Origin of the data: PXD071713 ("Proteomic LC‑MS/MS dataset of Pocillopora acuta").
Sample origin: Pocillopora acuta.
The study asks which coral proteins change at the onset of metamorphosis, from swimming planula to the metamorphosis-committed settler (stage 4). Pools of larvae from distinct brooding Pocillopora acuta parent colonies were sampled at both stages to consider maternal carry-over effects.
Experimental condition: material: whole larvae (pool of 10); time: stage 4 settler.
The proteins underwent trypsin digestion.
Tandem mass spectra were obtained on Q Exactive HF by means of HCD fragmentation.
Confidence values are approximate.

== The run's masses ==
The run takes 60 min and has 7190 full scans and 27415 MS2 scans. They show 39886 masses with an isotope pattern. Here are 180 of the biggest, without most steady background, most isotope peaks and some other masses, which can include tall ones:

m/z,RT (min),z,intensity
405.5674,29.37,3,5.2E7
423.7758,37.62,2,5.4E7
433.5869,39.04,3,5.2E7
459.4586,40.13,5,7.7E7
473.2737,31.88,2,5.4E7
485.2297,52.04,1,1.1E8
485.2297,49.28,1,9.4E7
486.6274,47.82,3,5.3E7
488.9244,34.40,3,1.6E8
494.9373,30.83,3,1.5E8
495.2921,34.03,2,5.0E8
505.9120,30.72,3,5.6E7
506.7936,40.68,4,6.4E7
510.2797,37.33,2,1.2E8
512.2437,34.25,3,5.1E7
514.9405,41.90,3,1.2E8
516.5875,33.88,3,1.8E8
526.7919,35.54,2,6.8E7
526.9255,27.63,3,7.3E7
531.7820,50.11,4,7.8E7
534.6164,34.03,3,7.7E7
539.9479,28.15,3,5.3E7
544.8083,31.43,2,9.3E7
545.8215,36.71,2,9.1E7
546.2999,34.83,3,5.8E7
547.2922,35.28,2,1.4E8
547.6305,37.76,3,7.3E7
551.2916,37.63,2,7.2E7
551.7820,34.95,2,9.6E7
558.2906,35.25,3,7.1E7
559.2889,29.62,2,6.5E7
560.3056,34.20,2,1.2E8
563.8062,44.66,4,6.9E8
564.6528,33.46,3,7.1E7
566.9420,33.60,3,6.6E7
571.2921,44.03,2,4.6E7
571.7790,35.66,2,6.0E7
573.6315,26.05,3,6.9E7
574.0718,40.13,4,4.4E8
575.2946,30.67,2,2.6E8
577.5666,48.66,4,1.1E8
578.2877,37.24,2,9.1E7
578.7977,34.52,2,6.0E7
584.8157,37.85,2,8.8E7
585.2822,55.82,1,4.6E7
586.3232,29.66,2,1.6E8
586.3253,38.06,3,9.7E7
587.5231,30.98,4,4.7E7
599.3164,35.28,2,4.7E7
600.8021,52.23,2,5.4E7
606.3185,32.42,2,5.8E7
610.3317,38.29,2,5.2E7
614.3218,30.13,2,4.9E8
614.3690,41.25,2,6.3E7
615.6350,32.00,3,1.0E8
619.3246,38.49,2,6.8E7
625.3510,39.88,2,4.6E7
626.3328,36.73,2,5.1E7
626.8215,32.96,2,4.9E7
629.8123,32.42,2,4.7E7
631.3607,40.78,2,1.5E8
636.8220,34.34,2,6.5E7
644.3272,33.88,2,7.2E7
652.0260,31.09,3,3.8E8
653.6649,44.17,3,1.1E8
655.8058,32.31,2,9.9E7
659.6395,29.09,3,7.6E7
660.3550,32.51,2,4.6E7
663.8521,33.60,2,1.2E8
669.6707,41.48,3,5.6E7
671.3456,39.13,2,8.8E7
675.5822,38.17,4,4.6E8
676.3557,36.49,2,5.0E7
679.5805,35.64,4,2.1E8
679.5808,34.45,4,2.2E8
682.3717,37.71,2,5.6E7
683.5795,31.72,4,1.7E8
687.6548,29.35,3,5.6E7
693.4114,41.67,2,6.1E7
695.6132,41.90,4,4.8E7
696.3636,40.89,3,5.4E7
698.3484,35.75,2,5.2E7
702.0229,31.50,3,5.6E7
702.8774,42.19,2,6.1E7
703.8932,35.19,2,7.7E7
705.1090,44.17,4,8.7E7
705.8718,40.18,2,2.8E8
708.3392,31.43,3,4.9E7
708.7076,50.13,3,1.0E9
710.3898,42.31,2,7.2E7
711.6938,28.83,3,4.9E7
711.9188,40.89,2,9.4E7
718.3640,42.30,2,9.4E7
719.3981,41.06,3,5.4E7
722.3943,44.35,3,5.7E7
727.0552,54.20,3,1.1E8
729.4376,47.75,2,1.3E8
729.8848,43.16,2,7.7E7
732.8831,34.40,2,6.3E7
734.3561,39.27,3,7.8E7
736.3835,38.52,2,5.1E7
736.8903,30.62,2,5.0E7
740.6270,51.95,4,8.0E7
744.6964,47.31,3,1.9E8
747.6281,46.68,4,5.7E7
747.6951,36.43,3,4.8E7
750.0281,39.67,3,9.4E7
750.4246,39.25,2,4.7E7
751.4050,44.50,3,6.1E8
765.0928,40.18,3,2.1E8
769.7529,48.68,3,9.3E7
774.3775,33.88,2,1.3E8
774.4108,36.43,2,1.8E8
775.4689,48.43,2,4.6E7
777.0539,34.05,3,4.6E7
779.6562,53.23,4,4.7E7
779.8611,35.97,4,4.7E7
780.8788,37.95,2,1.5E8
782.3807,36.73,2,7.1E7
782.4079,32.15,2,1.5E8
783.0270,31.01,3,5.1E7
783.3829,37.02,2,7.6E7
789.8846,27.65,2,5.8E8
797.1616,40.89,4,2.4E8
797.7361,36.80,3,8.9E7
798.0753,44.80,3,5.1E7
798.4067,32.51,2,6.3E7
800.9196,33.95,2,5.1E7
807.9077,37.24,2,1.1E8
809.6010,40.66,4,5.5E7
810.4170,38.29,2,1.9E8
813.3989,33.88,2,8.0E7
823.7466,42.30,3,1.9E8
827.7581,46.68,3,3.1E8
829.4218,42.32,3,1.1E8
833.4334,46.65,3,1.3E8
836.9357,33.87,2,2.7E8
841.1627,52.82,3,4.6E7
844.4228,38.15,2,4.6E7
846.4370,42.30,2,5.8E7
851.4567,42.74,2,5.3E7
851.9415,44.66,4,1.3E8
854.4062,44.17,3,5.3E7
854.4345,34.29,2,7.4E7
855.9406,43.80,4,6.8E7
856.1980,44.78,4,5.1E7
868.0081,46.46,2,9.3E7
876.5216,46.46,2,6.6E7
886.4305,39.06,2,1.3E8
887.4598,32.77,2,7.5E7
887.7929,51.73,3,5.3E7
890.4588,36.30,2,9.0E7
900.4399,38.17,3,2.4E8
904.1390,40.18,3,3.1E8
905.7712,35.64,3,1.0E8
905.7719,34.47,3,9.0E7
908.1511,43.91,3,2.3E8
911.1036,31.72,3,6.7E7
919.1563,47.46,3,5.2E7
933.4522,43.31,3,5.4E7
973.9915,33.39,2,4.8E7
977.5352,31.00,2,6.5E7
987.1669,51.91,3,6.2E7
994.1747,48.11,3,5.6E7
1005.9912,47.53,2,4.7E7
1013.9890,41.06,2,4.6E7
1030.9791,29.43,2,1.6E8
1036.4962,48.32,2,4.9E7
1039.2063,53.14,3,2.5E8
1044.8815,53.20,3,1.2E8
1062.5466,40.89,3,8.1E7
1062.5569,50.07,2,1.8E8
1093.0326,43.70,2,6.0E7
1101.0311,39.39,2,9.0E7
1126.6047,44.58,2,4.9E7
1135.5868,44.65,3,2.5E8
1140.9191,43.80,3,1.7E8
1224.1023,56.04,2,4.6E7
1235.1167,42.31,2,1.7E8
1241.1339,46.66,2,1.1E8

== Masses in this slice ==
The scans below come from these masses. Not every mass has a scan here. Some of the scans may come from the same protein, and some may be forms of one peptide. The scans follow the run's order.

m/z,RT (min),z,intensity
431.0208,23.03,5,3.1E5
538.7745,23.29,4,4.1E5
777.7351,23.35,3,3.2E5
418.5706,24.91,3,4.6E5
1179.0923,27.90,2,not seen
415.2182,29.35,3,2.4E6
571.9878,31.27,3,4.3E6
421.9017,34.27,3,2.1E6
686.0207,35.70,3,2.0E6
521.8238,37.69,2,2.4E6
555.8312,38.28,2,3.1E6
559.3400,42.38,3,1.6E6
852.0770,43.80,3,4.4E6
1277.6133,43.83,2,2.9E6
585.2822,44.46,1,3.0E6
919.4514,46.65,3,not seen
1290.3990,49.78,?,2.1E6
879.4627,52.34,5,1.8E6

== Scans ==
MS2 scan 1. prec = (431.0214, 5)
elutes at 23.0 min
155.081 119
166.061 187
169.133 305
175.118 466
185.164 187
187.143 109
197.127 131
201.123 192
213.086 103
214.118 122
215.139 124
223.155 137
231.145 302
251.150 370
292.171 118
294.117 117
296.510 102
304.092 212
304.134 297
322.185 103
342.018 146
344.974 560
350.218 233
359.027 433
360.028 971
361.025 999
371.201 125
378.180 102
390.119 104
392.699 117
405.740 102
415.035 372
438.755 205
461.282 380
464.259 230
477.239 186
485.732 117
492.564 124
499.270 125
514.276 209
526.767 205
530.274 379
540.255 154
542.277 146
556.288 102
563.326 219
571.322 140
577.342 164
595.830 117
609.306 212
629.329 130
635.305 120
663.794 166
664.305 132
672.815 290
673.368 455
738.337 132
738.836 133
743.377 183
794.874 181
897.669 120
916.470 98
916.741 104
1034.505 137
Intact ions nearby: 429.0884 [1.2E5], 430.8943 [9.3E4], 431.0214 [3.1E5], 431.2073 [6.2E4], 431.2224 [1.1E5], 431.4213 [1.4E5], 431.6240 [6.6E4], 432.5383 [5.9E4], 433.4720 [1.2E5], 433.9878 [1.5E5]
Peptide: VIHVNLMYEHNQPDGTKR
ID confidence: high
Protein: RRM domain-containing protein (PMEA_00007625, A0AAU9WL45, Pocillopora meandrina)
Labelled peaks:
mz,ion
175.118,y1
185.164,a2
231.145,y4 2+
350.218,b3
392.699,y7-NH3 2+
461.282,y4
464.259,internal IHVN
492.564,y12 3+
526.767,y9 2+
563.326,b5
664.305,y11-NH3 2+
672.815,y11 2+
673.368,y6
738.337,y12 2+
738.836,y12 2+ M+1
794.874,y13 2+
1034.505,y9-H2O

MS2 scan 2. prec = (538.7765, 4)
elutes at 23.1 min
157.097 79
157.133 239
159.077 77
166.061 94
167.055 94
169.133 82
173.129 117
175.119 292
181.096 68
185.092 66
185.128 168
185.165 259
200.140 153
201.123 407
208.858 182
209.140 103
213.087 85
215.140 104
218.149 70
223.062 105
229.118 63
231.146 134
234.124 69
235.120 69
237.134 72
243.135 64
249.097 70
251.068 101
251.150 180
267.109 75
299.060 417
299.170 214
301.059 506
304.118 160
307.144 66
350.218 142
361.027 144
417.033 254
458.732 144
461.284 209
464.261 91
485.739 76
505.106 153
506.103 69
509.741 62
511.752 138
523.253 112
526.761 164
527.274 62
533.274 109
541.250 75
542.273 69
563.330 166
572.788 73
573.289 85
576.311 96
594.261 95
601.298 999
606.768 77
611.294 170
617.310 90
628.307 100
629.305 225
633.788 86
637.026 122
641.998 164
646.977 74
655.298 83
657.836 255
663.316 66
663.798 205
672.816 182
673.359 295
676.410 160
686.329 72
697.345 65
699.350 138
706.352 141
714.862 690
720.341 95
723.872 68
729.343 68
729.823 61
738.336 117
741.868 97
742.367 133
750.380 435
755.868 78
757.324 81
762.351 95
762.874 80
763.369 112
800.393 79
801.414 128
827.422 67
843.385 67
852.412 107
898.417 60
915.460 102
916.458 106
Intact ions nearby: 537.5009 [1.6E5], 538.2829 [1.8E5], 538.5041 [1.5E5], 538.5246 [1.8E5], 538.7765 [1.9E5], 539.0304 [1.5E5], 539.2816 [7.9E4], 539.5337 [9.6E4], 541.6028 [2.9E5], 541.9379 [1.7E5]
Peptide: VIHVNLMYEHNQPDGTKR at M+1
ID confidence: very high
Protein: RRM domain-containing protein (PMEA_00007625, A0AAU9WL45, Pocillopora meandrina)
Labelled peaks:
mz,ion
175.119,y1
185.165,a2
231.146,y4 2+
350.218,b3
461.284,y4
464.261,internal IHVN
526.761,y9 2+
563.330,b5
576.311,y5
601.298,y15 3+
646.977,y16 3+
672.816,y11 2+
673.359,y6
676.410,b6
729.343,y12-H2O 2+
729.823,y12-NH3 2+
738.336,y12 2+
801.414,y7
843.385,y14-NH3 2+
915.460,y8
916.458,y8 M+1

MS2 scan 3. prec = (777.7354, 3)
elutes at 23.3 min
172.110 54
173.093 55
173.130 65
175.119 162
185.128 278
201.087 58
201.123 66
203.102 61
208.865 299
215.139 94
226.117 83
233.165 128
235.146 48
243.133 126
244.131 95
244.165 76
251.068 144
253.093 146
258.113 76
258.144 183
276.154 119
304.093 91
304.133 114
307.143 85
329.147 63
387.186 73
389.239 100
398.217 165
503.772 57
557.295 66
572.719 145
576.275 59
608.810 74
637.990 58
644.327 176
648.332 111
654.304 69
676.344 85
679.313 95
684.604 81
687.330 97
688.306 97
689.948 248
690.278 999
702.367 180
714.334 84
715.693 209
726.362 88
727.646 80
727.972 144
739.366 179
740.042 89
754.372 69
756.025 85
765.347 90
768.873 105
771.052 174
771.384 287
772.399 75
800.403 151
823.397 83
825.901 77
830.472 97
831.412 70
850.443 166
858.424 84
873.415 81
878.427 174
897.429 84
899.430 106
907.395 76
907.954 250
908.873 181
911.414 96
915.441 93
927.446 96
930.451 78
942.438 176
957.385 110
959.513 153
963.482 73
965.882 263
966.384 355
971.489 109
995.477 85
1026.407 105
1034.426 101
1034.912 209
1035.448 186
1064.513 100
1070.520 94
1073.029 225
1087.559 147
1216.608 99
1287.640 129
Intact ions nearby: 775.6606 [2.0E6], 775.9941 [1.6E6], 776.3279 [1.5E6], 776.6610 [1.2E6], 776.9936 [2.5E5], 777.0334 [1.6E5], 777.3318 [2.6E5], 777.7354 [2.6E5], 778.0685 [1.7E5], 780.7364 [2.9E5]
Peptide: no reliable match

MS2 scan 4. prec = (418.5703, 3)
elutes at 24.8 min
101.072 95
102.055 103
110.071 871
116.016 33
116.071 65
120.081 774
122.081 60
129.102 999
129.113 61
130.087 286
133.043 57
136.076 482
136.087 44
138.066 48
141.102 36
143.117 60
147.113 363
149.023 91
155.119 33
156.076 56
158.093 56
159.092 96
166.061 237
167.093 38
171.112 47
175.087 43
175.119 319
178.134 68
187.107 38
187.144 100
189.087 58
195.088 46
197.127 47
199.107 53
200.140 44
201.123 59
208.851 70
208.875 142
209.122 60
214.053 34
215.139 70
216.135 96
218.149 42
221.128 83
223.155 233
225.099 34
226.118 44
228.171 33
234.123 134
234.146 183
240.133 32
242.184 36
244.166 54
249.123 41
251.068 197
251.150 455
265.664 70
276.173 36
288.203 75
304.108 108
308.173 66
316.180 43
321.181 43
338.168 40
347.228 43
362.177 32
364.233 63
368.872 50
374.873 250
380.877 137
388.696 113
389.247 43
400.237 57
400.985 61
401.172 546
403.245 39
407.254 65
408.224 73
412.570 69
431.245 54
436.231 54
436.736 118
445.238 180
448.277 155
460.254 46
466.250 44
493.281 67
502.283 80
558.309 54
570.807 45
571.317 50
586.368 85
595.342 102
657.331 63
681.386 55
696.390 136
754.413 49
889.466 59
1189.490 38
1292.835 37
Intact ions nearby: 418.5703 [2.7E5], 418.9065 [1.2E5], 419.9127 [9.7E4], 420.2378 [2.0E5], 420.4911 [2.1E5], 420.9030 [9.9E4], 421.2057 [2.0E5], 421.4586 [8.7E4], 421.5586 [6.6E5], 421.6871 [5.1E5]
Peptide: LHLGHTFTLSK
ID confidence: very high
Protein: leucine--tRNA ligase (pdam_00001657, A0A3M6UPQ9, Pocillopora damicornis)
Labelled peaks:
mz,ion
110.071,immonium H
120.081,immonium F
129.102,y1-H2O
130.087,y1-NH3
147.113,y1
216.135,y2-H2O
223.155,a2
234.146,y2
251.150,b2
308.173,internal HLG
321.181,b6-H2O 2+
347.228,y3
364.233,b3
380.877,y10 3+
403.245,b4-H2O
408.224,y7-H2O 2+
412.570,p-H2O 3+
431.245,y4-NH3
436.736,y8-H2O 2+
445.238,b8-H2O 2+
448.277,y4
493.281,y9-H2O 2+
502.283,y9 2+
558.309,b5
570.807,y10 2+
595.342,y5
696.390,y6
889.466,b8-H2O

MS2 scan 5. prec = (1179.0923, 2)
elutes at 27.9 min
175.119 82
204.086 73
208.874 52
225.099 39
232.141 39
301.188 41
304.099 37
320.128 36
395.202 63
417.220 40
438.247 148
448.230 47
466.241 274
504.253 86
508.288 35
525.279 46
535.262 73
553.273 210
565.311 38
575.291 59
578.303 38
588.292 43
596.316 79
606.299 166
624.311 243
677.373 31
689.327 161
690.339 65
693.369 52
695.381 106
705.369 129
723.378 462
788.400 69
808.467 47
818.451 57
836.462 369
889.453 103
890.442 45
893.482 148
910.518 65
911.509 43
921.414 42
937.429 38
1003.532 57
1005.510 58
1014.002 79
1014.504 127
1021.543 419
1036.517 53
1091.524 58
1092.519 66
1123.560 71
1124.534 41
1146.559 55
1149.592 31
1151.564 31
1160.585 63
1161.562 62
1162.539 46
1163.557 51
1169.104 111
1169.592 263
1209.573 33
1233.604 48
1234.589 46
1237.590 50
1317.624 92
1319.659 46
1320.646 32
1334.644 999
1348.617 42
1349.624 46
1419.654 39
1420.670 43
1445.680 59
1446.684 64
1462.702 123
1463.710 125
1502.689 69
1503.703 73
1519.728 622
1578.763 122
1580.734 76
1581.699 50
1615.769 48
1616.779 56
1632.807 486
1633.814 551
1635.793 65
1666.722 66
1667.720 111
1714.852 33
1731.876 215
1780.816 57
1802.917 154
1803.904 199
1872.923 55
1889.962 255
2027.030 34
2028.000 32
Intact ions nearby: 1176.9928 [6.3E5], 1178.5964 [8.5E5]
Peptide: no peptide assigned
Part of the spectrum fits: GTGLHSAVLGQPNSFTVNASNAGR [z=2] - y1 175.119, y2 232.141, y4 417.220, b5 466.241, y5 504.253, b6 553.273, y6 575.291, b7 624.311, b8 723.378, y8 788.400, b9 836.462, y9 889.453, b10 893.482, b11 1021.543, y10 1036.517, y12 1237.590, y13 1334.644, y14 1462.702, y15 1519.728, y16 1632.807, y17 1731.876, y18 1802.917

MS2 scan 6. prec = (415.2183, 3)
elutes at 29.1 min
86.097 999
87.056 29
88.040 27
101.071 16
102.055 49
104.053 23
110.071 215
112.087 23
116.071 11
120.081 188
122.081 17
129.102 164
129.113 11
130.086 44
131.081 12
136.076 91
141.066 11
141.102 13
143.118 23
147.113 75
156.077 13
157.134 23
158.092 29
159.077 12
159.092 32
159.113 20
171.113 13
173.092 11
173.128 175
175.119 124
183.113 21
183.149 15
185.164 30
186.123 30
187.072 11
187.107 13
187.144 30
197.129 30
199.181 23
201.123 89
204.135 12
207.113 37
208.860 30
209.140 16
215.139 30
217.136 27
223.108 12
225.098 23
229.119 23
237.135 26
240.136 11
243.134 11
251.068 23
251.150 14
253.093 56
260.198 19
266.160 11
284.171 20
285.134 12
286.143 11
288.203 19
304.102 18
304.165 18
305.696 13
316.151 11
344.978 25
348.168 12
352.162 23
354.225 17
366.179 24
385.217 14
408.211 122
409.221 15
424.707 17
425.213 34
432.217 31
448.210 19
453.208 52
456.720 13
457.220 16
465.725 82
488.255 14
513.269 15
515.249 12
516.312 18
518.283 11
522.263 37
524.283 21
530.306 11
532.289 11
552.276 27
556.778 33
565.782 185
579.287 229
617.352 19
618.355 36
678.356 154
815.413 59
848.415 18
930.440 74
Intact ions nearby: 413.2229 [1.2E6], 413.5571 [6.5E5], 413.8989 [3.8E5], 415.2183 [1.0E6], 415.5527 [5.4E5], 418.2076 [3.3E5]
Peptide: ISLDHVFQER
ID confidence: very high
Protein: Band 7 domain-containing protein (pdam_00017303, A0A3M6U8F9, Pocillopora damicornis)
Labelled peaks:
mz,ion
86.097,immonium L/I
88.040,immonium D
101.071,immonium Q
102.055,immonium E
110.071,immonium H
112.087,immonium R-NH3
120.081,immonium F
129.113,immonium R
158.092,y1-NH3
173.128,a2
175.119,y1
183.113,b2-H2O
201.123,b2
209.140,internal HV-CO
225.098,internal DH-CO
229.119,internal LD
237.135,internal HV
253.093,internal DH
316.151,internal SLD
352.162,internal DHV
366.179,internal LDH
408.211,y6 2+
432.217,y3
453.208,internal SLDH
456.720,y7-H2O 2+
465.725,y7 2+
522.263,y8 2+
556.778,y9-H2O 2+
565.782,y9 2+
579.287,y4
678.356,y5
815.413,y6
930.440,y7

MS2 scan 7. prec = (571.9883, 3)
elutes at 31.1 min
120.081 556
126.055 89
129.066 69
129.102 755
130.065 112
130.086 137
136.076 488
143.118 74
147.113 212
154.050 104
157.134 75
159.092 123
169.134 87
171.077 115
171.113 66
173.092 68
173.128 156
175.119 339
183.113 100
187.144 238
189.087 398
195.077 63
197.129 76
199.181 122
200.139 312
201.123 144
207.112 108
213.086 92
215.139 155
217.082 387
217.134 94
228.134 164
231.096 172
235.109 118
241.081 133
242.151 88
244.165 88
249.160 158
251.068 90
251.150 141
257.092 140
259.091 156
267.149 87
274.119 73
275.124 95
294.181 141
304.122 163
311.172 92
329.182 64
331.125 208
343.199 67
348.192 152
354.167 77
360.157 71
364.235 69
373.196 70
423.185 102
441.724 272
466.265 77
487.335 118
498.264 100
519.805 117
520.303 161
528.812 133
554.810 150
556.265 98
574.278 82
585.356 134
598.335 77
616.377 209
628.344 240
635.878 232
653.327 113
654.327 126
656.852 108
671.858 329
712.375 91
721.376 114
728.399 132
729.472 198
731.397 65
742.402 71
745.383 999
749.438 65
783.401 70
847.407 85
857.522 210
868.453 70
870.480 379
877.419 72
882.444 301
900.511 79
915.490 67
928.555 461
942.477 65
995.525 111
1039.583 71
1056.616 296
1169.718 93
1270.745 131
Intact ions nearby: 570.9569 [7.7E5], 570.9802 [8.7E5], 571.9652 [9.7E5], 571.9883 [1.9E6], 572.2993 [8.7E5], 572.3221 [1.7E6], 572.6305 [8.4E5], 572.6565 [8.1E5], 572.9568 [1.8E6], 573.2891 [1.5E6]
Peptide: SENITLQAQIEALKR
ID confidence: very high
Protein: Uncharacterized protein (pdam_00014282, A0A3M6V481, Pocillopora damicornis)
Labelled peaks:
mz,ion
175.119,y1
189.087,a2
200.139,y3-NH3 2+
217.082,b2
311.172,internal NIT-H2O
329.182,internal NIT
331.125,b3
343.199,internal TLQ
487.335,y4
519.805,y9-H2O 2+
520.303,y9-NH3 2+
528.812,y9 2+
585.356,y10 2+
616.377,y5
635.878,y11 2+
749.438,y13 2+
857.522,y7
928.555,y8
1039.583,y9-NH3
1056.616,y9
1270.745,y11

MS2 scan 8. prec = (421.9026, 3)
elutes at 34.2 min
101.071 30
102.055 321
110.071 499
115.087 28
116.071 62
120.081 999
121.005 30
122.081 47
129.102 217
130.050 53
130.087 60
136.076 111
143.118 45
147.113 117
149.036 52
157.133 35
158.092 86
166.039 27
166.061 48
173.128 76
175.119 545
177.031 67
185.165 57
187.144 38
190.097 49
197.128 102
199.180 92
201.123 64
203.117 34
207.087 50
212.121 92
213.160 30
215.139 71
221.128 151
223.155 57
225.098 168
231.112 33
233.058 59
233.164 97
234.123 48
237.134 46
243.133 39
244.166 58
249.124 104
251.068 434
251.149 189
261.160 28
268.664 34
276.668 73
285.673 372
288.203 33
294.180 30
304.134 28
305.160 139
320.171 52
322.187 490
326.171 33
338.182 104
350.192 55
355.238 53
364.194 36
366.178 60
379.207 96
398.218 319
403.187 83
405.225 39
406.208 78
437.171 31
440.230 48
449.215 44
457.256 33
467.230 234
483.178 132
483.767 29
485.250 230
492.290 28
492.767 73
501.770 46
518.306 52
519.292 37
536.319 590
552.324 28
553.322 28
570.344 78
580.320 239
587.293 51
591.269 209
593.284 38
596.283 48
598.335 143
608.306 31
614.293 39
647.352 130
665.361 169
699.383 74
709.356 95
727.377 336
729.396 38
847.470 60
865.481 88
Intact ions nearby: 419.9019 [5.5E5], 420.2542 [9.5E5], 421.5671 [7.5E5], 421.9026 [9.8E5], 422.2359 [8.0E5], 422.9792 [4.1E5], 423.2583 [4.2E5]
Peptide: FLHSLEITFR at M+1
ID confidence: very high
Protein: ATP-binding cassette sub-family E member 1 (pdam_00008682, A0A3M6TFV3, Pocillopora damicornis)
Labelled peaks:
mz,ion
102.055,immonium E
110.071,immonium H
120.081,immonium F
158.092,y1-NH3
173.128,internal SL-CO
175.119,y1
187.144,internal IT-CO
197.128,internal IT-H2O
201.123,internal SL
203.117,y3-H2O 2+
207.087,internal HS-H2O
212.121,y3 2+
215.139,internal IT
221.128,internal TF-CO
223.155,internal LH-CO
225.098,internal HS
231.112,internal TF-H2O
233.164,a2
234.123,b4-H2O 2+
243.133,internal LE
249.124,internal TF
251.149,internal LH
261.160,b2
268.664,y4 2+
305.160,y2-NH3
320.171,internal LHS-H2O
322.187,y2
338.182,internal LHS
364.194,b6 2+
398.218,b3
405.225,y3-H2O
406.208,y3-NH3
457.256,a4
485.250,b4
492.767,y8-H2O 2+
501.770,y8 2+
518.306,y4-H2O
519.292,y4-NH3
536.319,y4
570.344,a5
580.320,b5-H2O
598.335,b5
647.352,y5-H2O
665.361,y5
699.383,a6
727.377,b6
847.470,y7-H2O
865.481,y7

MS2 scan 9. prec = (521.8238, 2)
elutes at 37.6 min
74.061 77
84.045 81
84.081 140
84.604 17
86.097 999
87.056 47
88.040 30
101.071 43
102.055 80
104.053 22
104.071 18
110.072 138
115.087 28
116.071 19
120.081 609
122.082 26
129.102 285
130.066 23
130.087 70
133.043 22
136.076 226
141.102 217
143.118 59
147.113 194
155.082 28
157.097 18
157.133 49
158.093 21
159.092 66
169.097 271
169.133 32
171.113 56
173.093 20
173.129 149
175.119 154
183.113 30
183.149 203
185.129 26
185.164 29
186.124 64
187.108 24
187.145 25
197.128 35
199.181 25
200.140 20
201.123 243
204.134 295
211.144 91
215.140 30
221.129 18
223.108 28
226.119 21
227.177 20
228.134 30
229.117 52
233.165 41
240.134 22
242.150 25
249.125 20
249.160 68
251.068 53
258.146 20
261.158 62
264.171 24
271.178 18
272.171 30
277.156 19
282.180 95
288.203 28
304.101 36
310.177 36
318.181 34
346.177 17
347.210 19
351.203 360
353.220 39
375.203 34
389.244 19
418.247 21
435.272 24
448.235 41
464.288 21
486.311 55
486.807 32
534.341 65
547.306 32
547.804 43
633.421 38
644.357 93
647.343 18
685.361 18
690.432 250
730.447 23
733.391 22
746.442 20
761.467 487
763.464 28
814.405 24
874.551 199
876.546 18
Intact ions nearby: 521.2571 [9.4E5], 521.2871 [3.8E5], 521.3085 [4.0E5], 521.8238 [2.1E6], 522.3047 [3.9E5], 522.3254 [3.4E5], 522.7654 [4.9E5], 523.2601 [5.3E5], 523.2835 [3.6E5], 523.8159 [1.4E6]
Peptide: APIAGVVFLR
ID confidence: very high
Protein: Superoxide dismutase copper/zinc binding domain-containing protein (pdam_00012894, A0A3M6UYP7, Pocillopora damicornis)
Labelled peaks:
mz,ion
86.097,immonium L/I
120.081,immonium F
129.102,internal GV-CO
141.102,a2
157.097,internal GV
157.133,internal IA-CO
158.093,y1-NH3
169.097,b2
175.119,y1
183.149,internal PI-CO
185.129,internal IA
211.144,internal PI
228.134,internal AGV
233.165,internal FL-CO
242.150,internal IAG
261.158,internal FL
264.171,b3-H2O
271.178,y2-NH3
282.180,b3
288.203,y2
353.220,b4
418.247,y3-NH3
435.272,y3
534.341,y4
690.432,y6
761.467,y7
874.551,y8

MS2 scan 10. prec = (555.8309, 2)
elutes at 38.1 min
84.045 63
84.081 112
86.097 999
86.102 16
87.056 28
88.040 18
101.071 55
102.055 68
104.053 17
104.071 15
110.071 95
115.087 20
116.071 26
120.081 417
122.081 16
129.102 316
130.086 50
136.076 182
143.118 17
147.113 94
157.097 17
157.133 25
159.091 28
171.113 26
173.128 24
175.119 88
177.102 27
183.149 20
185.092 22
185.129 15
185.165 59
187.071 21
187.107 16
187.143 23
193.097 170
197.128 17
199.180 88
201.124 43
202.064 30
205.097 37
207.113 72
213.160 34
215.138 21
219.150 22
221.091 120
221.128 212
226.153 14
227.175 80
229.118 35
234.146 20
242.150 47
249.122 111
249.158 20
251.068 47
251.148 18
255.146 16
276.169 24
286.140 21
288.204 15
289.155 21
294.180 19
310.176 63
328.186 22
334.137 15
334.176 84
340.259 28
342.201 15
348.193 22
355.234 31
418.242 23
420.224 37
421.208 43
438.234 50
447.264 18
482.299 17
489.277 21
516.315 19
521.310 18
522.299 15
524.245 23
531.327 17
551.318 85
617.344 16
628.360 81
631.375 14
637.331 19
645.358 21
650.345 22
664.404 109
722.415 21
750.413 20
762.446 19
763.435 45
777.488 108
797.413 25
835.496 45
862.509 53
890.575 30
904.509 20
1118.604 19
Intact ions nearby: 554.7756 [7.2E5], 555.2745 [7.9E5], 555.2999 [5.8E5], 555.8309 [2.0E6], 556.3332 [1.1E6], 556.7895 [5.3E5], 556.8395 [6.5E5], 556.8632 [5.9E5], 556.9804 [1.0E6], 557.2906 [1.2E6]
Peptide: GYILLIQYK
ID confidence: very high
Protein: Superoxide dismutase copper/zinc binding domain-containing protein (pdam_00012894, A0A3M6UYP7, Pocillopora damicornis)
Labelled peaks:
mz,ion
84.045,immonium Q-NH3
84.081,immonium K-NH3
86.097,immonium L/I
101.071,immonium Q
129.102,y1-H2O
130.086,y1-NH3
136.076,immonium Y
147.113,y1
193.097,a2
221.091,b2
310.176,y2
334.176,b3
340.259,internal ILL
355.234,internal LIQ
420.224,y3-H2O
421.208,y3-NH3
438.234,y3
447.264,b4
551.318,y4
664.404,y5
777.488,y6
890.575,y7

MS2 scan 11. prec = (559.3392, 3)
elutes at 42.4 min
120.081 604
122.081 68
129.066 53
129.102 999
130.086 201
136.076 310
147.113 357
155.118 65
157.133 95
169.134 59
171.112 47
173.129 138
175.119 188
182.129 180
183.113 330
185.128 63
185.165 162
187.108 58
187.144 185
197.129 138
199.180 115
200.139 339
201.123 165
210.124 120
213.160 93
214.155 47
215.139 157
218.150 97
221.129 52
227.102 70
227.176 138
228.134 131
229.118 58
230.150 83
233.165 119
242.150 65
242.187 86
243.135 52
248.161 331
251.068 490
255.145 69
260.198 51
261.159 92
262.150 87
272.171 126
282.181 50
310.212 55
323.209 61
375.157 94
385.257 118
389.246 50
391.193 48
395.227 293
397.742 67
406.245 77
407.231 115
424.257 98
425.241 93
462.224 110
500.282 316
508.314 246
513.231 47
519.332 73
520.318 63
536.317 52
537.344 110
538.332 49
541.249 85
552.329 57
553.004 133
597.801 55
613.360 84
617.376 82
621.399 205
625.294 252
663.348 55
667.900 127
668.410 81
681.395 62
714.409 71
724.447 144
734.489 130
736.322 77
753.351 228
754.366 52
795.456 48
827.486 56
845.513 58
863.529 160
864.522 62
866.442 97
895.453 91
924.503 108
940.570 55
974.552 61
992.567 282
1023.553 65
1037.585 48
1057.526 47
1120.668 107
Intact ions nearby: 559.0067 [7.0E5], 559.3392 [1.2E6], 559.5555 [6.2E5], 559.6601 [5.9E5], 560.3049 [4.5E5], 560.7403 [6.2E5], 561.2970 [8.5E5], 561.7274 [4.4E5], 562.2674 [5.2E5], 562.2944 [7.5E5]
Peptide: QVLTLKEELLLFTK at M+1
ID confidence: very high
Protein: Uncharacterized protein (pdam_00014282, A0A3M6V481, Pocillopora damicornis)
Labelled peaks:
mz,ion
120.081,immonium F
129.102,y1-H2O
130.086,y1-NH3
147.113,y1
200.139,a2
210.124,b2-H2O
228.134,b2
230.150,y2-H2O
248.161,y2
323.209,b3-H2O
395.227,y3
397.742,b7-H2O 2+
424.257,b4-H2O
425.241,b4-NH3
508.314,y4
537.344,b5-H2O
538.332,b5-NH3
552.329,y9-NH3 2+
553.004,p-H2O 3+
617.376,y10 2+
621.399,y5
667.900,y11 2+
724.447,y12 2+
734.489,y6
795.456,b7-NH3
845.513,y7-H2O
863.529,y7
924.503,b8-NH3
974.552,y8-H2O
992.567,y8
1037.585,b9-NH3
1120.668,y9

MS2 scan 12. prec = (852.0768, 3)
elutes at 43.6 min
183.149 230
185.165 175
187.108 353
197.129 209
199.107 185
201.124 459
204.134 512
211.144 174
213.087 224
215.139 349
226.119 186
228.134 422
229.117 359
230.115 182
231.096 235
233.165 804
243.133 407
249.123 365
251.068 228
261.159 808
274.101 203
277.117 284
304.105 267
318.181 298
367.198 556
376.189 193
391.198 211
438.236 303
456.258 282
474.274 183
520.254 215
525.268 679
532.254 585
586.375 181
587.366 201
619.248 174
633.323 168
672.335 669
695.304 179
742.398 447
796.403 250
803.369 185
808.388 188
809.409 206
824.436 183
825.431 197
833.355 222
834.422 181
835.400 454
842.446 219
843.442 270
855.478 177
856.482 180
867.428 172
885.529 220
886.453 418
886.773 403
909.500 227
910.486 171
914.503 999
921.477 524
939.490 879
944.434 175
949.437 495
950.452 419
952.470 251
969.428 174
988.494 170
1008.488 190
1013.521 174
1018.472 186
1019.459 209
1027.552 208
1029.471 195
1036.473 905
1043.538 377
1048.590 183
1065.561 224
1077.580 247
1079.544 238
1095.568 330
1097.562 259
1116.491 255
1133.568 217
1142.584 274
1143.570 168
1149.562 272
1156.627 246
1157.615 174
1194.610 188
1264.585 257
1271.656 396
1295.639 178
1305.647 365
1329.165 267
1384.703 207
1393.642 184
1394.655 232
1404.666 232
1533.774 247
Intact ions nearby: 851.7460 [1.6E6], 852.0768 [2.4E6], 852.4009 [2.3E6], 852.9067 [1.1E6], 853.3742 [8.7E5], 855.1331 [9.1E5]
Peptide: IFVGGIANGTTEEDLSNYFSAYGK at M+1
ID confidence: high
Close rivals: IFVGGIAN[Deamidated]GTTEEDLSNYFSAYGK - very low
Deamidation and a 13C precursor both add about 1 Da.
Protein: RRM domain-containing protein (PMEA_00007625, A0AAU9WL45, Pocillopora meandrina)
Labelled peaks, taking the likeliest candidate:
mz,ion
187.108,y2-NH3
204.134,y2
228.134,internal GGI
233.165,a2
261.159,b2
367.198,y3
438.236,y4
456.258,b5-H2O
474.274,b5
525.268,y5
672.335,y6
835.400,y7
949.437,y8
1018.472,y9-H2O
1019.459,y9-NH3
1036.473,y9
1142.584,b12-H2O
1143.570,b12-NH3
1149.562,y10
1264.585,y11
1393.642,y12
1394.655,y12 M+1
1404.666,b14

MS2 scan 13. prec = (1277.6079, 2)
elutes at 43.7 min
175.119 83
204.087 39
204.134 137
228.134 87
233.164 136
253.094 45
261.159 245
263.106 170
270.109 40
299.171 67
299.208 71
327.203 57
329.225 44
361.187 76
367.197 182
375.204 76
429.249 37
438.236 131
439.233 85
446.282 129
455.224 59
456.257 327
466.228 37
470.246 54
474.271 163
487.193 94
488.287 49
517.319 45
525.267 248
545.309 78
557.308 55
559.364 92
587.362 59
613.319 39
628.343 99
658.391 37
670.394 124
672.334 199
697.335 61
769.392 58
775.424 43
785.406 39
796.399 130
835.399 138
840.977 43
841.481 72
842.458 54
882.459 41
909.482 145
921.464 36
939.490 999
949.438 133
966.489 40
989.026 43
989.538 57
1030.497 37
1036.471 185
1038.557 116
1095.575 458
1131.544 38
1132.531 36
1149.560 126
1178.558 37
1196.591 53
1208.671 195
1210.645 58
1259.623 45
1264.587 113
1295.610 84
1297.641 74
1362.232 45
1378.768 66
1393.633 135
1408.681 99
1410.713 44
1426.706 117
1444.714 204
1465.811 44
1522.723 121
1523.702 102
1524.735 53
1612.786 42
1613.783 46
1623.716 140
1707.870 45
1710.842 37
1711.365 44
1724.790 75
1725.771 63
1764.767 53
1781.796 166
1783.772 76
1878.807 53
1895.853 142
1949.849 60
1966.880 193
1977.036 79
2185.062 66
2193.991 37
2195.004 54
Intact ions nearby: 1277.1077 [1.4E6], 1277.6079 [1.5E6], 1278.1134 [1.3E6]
Peptide: IFVGGIANGTTEEDLSNYFSAYGK at M+1
ID confidence: very high
Protein: RRM domain-containing protein (PMEA_00007625, A0AAU9WL45, Pocillopora meandrina)
Labelled peaks:
mz,ion
204.134,y2
228.134,internal GGI
233.164,a2
261.159,b2
299.171,internal IAN
327.203,internal VGGI
361.187,internal FVGG
367.197,y3
438.236,y4
456.257,b5-H2O
474.271,b5
525.267,y5
559.364,a6
587.362,b6
658.391,b7
672.334,y6
835.399,y7
949.438,y8
1036.471,y9
1131.544,y10-H2O
1132.531,y10-NH3
1149.560,y10
1264.587,y11
1393.633,y12
1623.716,y14
1724.790,y15
1764.767,y16-NH3
1781.796,y16
1878.807,y17-NH3
1895.853,y17
1949.849,y18-NH3
1966.880,y18
2193.991,y21
2195.004,y21 M+1

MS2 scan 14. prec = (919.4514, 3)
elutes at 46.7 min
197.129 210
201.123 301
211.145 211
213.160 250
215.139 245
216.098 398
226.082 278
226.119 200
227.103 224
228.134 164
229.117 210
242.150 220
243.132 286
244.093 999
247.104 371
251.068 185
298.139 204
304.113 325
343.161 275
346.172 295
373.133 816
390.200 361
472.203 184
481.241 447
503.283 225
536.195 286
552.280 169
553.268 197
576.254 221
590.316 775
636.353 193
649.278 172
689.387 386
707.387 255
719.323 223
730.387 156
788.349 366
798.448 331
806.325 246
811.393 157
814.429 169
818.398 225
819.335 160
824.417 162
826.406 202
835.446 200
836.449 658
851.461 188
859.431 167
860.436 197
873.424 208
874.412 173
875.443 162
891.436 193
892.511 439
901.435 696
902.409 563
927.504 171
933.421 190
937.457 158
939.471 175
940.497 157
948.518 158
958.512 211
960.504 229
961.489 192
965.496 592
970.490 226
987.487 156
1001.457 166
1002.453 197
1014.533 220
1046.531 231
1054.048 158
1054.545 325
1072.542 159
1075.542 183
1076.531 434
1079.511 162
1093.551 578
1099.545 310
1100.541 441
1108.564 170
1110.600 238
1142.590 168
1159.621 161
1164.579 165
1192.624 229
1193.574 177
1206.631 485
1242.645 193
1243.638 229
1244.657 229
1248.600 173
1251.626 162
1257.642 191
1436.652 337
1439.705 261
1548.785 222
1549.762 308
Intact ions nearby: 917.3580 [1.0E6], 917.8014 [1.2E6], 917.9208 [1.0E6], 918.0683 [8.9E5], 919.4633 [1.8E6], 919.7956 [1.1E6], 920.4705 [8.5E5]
Peptide: NEEYLSTLEKN[Deamidated]DIIQEFVSLNEK
ID confidence: moderate
Close rivals: NEEYLSTLEKNDIIQEFVSLNEK at M+1 - very low
Deamidation and a 13C precursor both add about 1 Da.
Protein: Uncharacterized protein (pdam_00014282, A0A3M6V481, Pocillopora damicornis)
Labelled peaks, taking the likeliest candidate:
mz,ion
216.098,a2
226.082,b2-H2O
244.093,b2
373.133,b3
390.200,y3
503.283,y4
536.195,b4
590.316,y5
649.278,b5
689.387,y6
719.323,b12 2+
836.449,y7
933.421,b8-NH3
960.504,y16 2+
965.496,y8
1054.545,y18 2+
1075.542,y9-H2O
1076.531,y9-NH3
1079.511,b9
1093.551,y9
1192.624,y20 2+
1206.631,y10
1549.762,y13

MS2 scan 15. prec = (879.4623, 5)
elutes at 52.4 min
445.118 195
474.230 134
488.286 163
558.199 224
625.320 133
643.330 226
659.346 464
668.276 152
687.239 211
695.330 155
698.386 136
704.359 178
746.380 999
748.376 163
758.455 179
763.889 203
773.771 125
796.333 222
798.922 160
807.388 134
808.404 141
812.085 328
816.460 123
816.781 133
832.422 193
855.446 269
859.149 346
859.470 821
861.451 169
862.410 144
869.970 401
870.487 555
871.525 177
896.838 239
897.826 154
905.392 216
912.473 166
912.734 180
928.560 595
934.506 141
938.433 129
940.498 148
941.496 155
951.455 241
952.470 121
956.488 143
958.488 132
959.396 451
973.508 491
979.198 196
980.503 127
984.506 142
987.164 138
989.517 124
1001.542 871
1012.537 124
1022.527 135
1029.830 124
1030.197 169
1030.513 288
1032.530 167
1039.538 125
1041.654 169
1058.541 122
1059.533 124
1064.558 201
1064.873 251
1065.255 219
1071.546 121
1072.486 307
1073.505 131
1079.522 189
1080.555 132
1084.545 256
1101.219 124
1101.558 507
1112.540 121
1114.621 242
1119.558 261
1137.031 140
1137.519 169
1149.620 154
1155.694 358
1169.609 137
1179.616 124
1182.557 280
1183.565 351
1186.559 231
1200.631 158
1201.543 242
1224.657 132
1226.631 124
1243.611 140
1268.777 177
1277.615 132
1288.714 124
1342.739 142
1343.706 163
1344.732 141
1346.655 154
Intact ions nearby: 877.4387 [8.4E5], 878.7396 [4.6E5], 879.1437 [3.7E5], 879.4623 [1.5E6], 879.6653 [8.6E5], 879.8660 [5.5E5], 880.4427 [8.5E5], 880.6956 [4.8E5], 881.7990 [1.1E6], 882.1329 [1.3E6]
Peptide: IRDAYVHPQFIADVIKPLQIEQIMDQEVQNLSGGELQR at M+2
ID confidence: moderate
Close rivals: IRDAYVHPQFIADVIKPLQ[Deamidated]IEQIMDQEVQNLSGGELQR at M+1 - very low
Deamidation and a 13C precursor both add about 1 Da.
Protein: ATP-binding cassette sub-family E member 1 (pdam_00008682, A0A3M6TFV3, Pocillopora damicornis)
Labelled peaks, taking the likeliest candidate:
mz,ion
659.346,y6
746.380,y7
763.889,b13 2+
816.460,b21 3+
855.446,b7
859.149,b22 3+
859.470,y8
861.451,b15-NH3 2+
869.970,b15 2+
896.838,b23 3+
934.506,b8-H2O
940.498,b24 3+
956.488,y9-NH3
973.508,y9
1064.558,b27 3+
1080.555,b9
1084.545,y10-NH3
1101.558,y10
1179.616,y31 3+
1200.631,y11
1344.732,b23 2+

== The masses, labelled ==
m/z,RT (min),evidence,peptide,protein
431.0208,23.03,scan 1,VIHVNLMYEHNQPDGTKR,RRM domain-containing protein (A0AAU9WL45)
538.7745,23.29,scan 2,VIHVNLMYEHNQPDGTKR at M+1,RRM domain-containing protein (A0AAU9WL45)
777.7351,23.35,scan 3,unknown,-
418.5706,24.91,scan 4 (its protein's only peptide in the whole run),LHLGHTFTLSK,leucine--tRNA ligase (A0A3M6UPQ9) (rests on one peptide)
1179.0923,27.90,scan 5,unknown,-
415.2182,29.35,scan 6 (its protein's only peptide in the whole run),ISLDHVFQER,Band 7 domain-containing protein (A0A3M6U8F9) (rests on one peptide)
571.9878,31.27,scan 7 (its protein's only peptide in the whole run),SENITLQAQIEALKR,Uncharacterized protein (A0A3M6V481) (rests on one peptide)
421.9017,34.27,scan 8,FLHSLEITFR at M+1,ATP-binding cassette sub-family E member 1 (A0A3M6TFV3)
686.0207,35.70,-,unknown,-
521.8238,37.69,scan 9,APIAGVVFLR,Superoxide dismutase copper/zinc binding domain-containing protein (A0A3M6UYP7)
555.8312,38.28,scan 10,GYILLIQYK,Superoxide dismutase copper/zinc binding domain-containing protein (A0A3M6UYP7)
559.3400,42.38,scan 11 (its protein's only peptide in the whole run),QVLTLKEELLLFTK at M+1,Uncharacterized protein (A0A3M6V481) (rests on one peptide)
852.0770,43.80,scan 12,IFVGGIANGTTEEDLSNYFSAYGK at M+1,RRM domain-containing protein (A0AAU9WL45)
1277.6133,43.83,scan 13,IFVGGIANGTTEEDLSNYFSAYGK at M+1,RRM domain-containing protein (A0AAU9WL45)
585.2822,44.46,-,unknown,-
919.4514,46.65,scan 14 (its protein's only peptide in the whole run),NEEYLSTLEKN[Deamidated]DIIQEFVSLNEK (uncertain),Uncharacterized protein (A0A3M6V481) (rests on one peptide)
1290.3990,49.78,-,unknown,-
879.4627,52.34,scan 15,IRDAYVHPQFIADVIKPLQIEQIMDQEVQNLSGGELQR at M+2 (uncertain),ATP-binding cassette sub-family E member 1 (A0A3M6TFV3)

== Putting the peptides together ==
- Scans 1, 2, 12 and 13: 2 peptides of RRM domain-containing protein (PMEA_00007625, A0AAU9WL45, Pocillopora meandrina). These scans cover residues 112-153 of its 421 residues.
- Scans 7, 11 and 14: 3 peptides of Uncharacterized protein (pdam_00014282, A0A3M6V481, Pocillopora damicornis). These scans cover residues 32-54, 180-193 and 412-426 of its 2086 residues.
- Scans 8 and 15: 2 peptides of ATP-binding cassette sub-family E member 1 (pdam_00008682, A0A3M6TFV3, Pocillopora damicornis). These scans cover residues 443-480 and 569-578 of its 610 residues.
- Scans 9 and 10: 2 peptides of Superoxide dismutase copper/zinc binding domain-containing protein (pdam_00012894, A0A3M6UYP7, Pocillopora damicornis). These scans cover residues 202-211 and 518-526 of its 801 residues.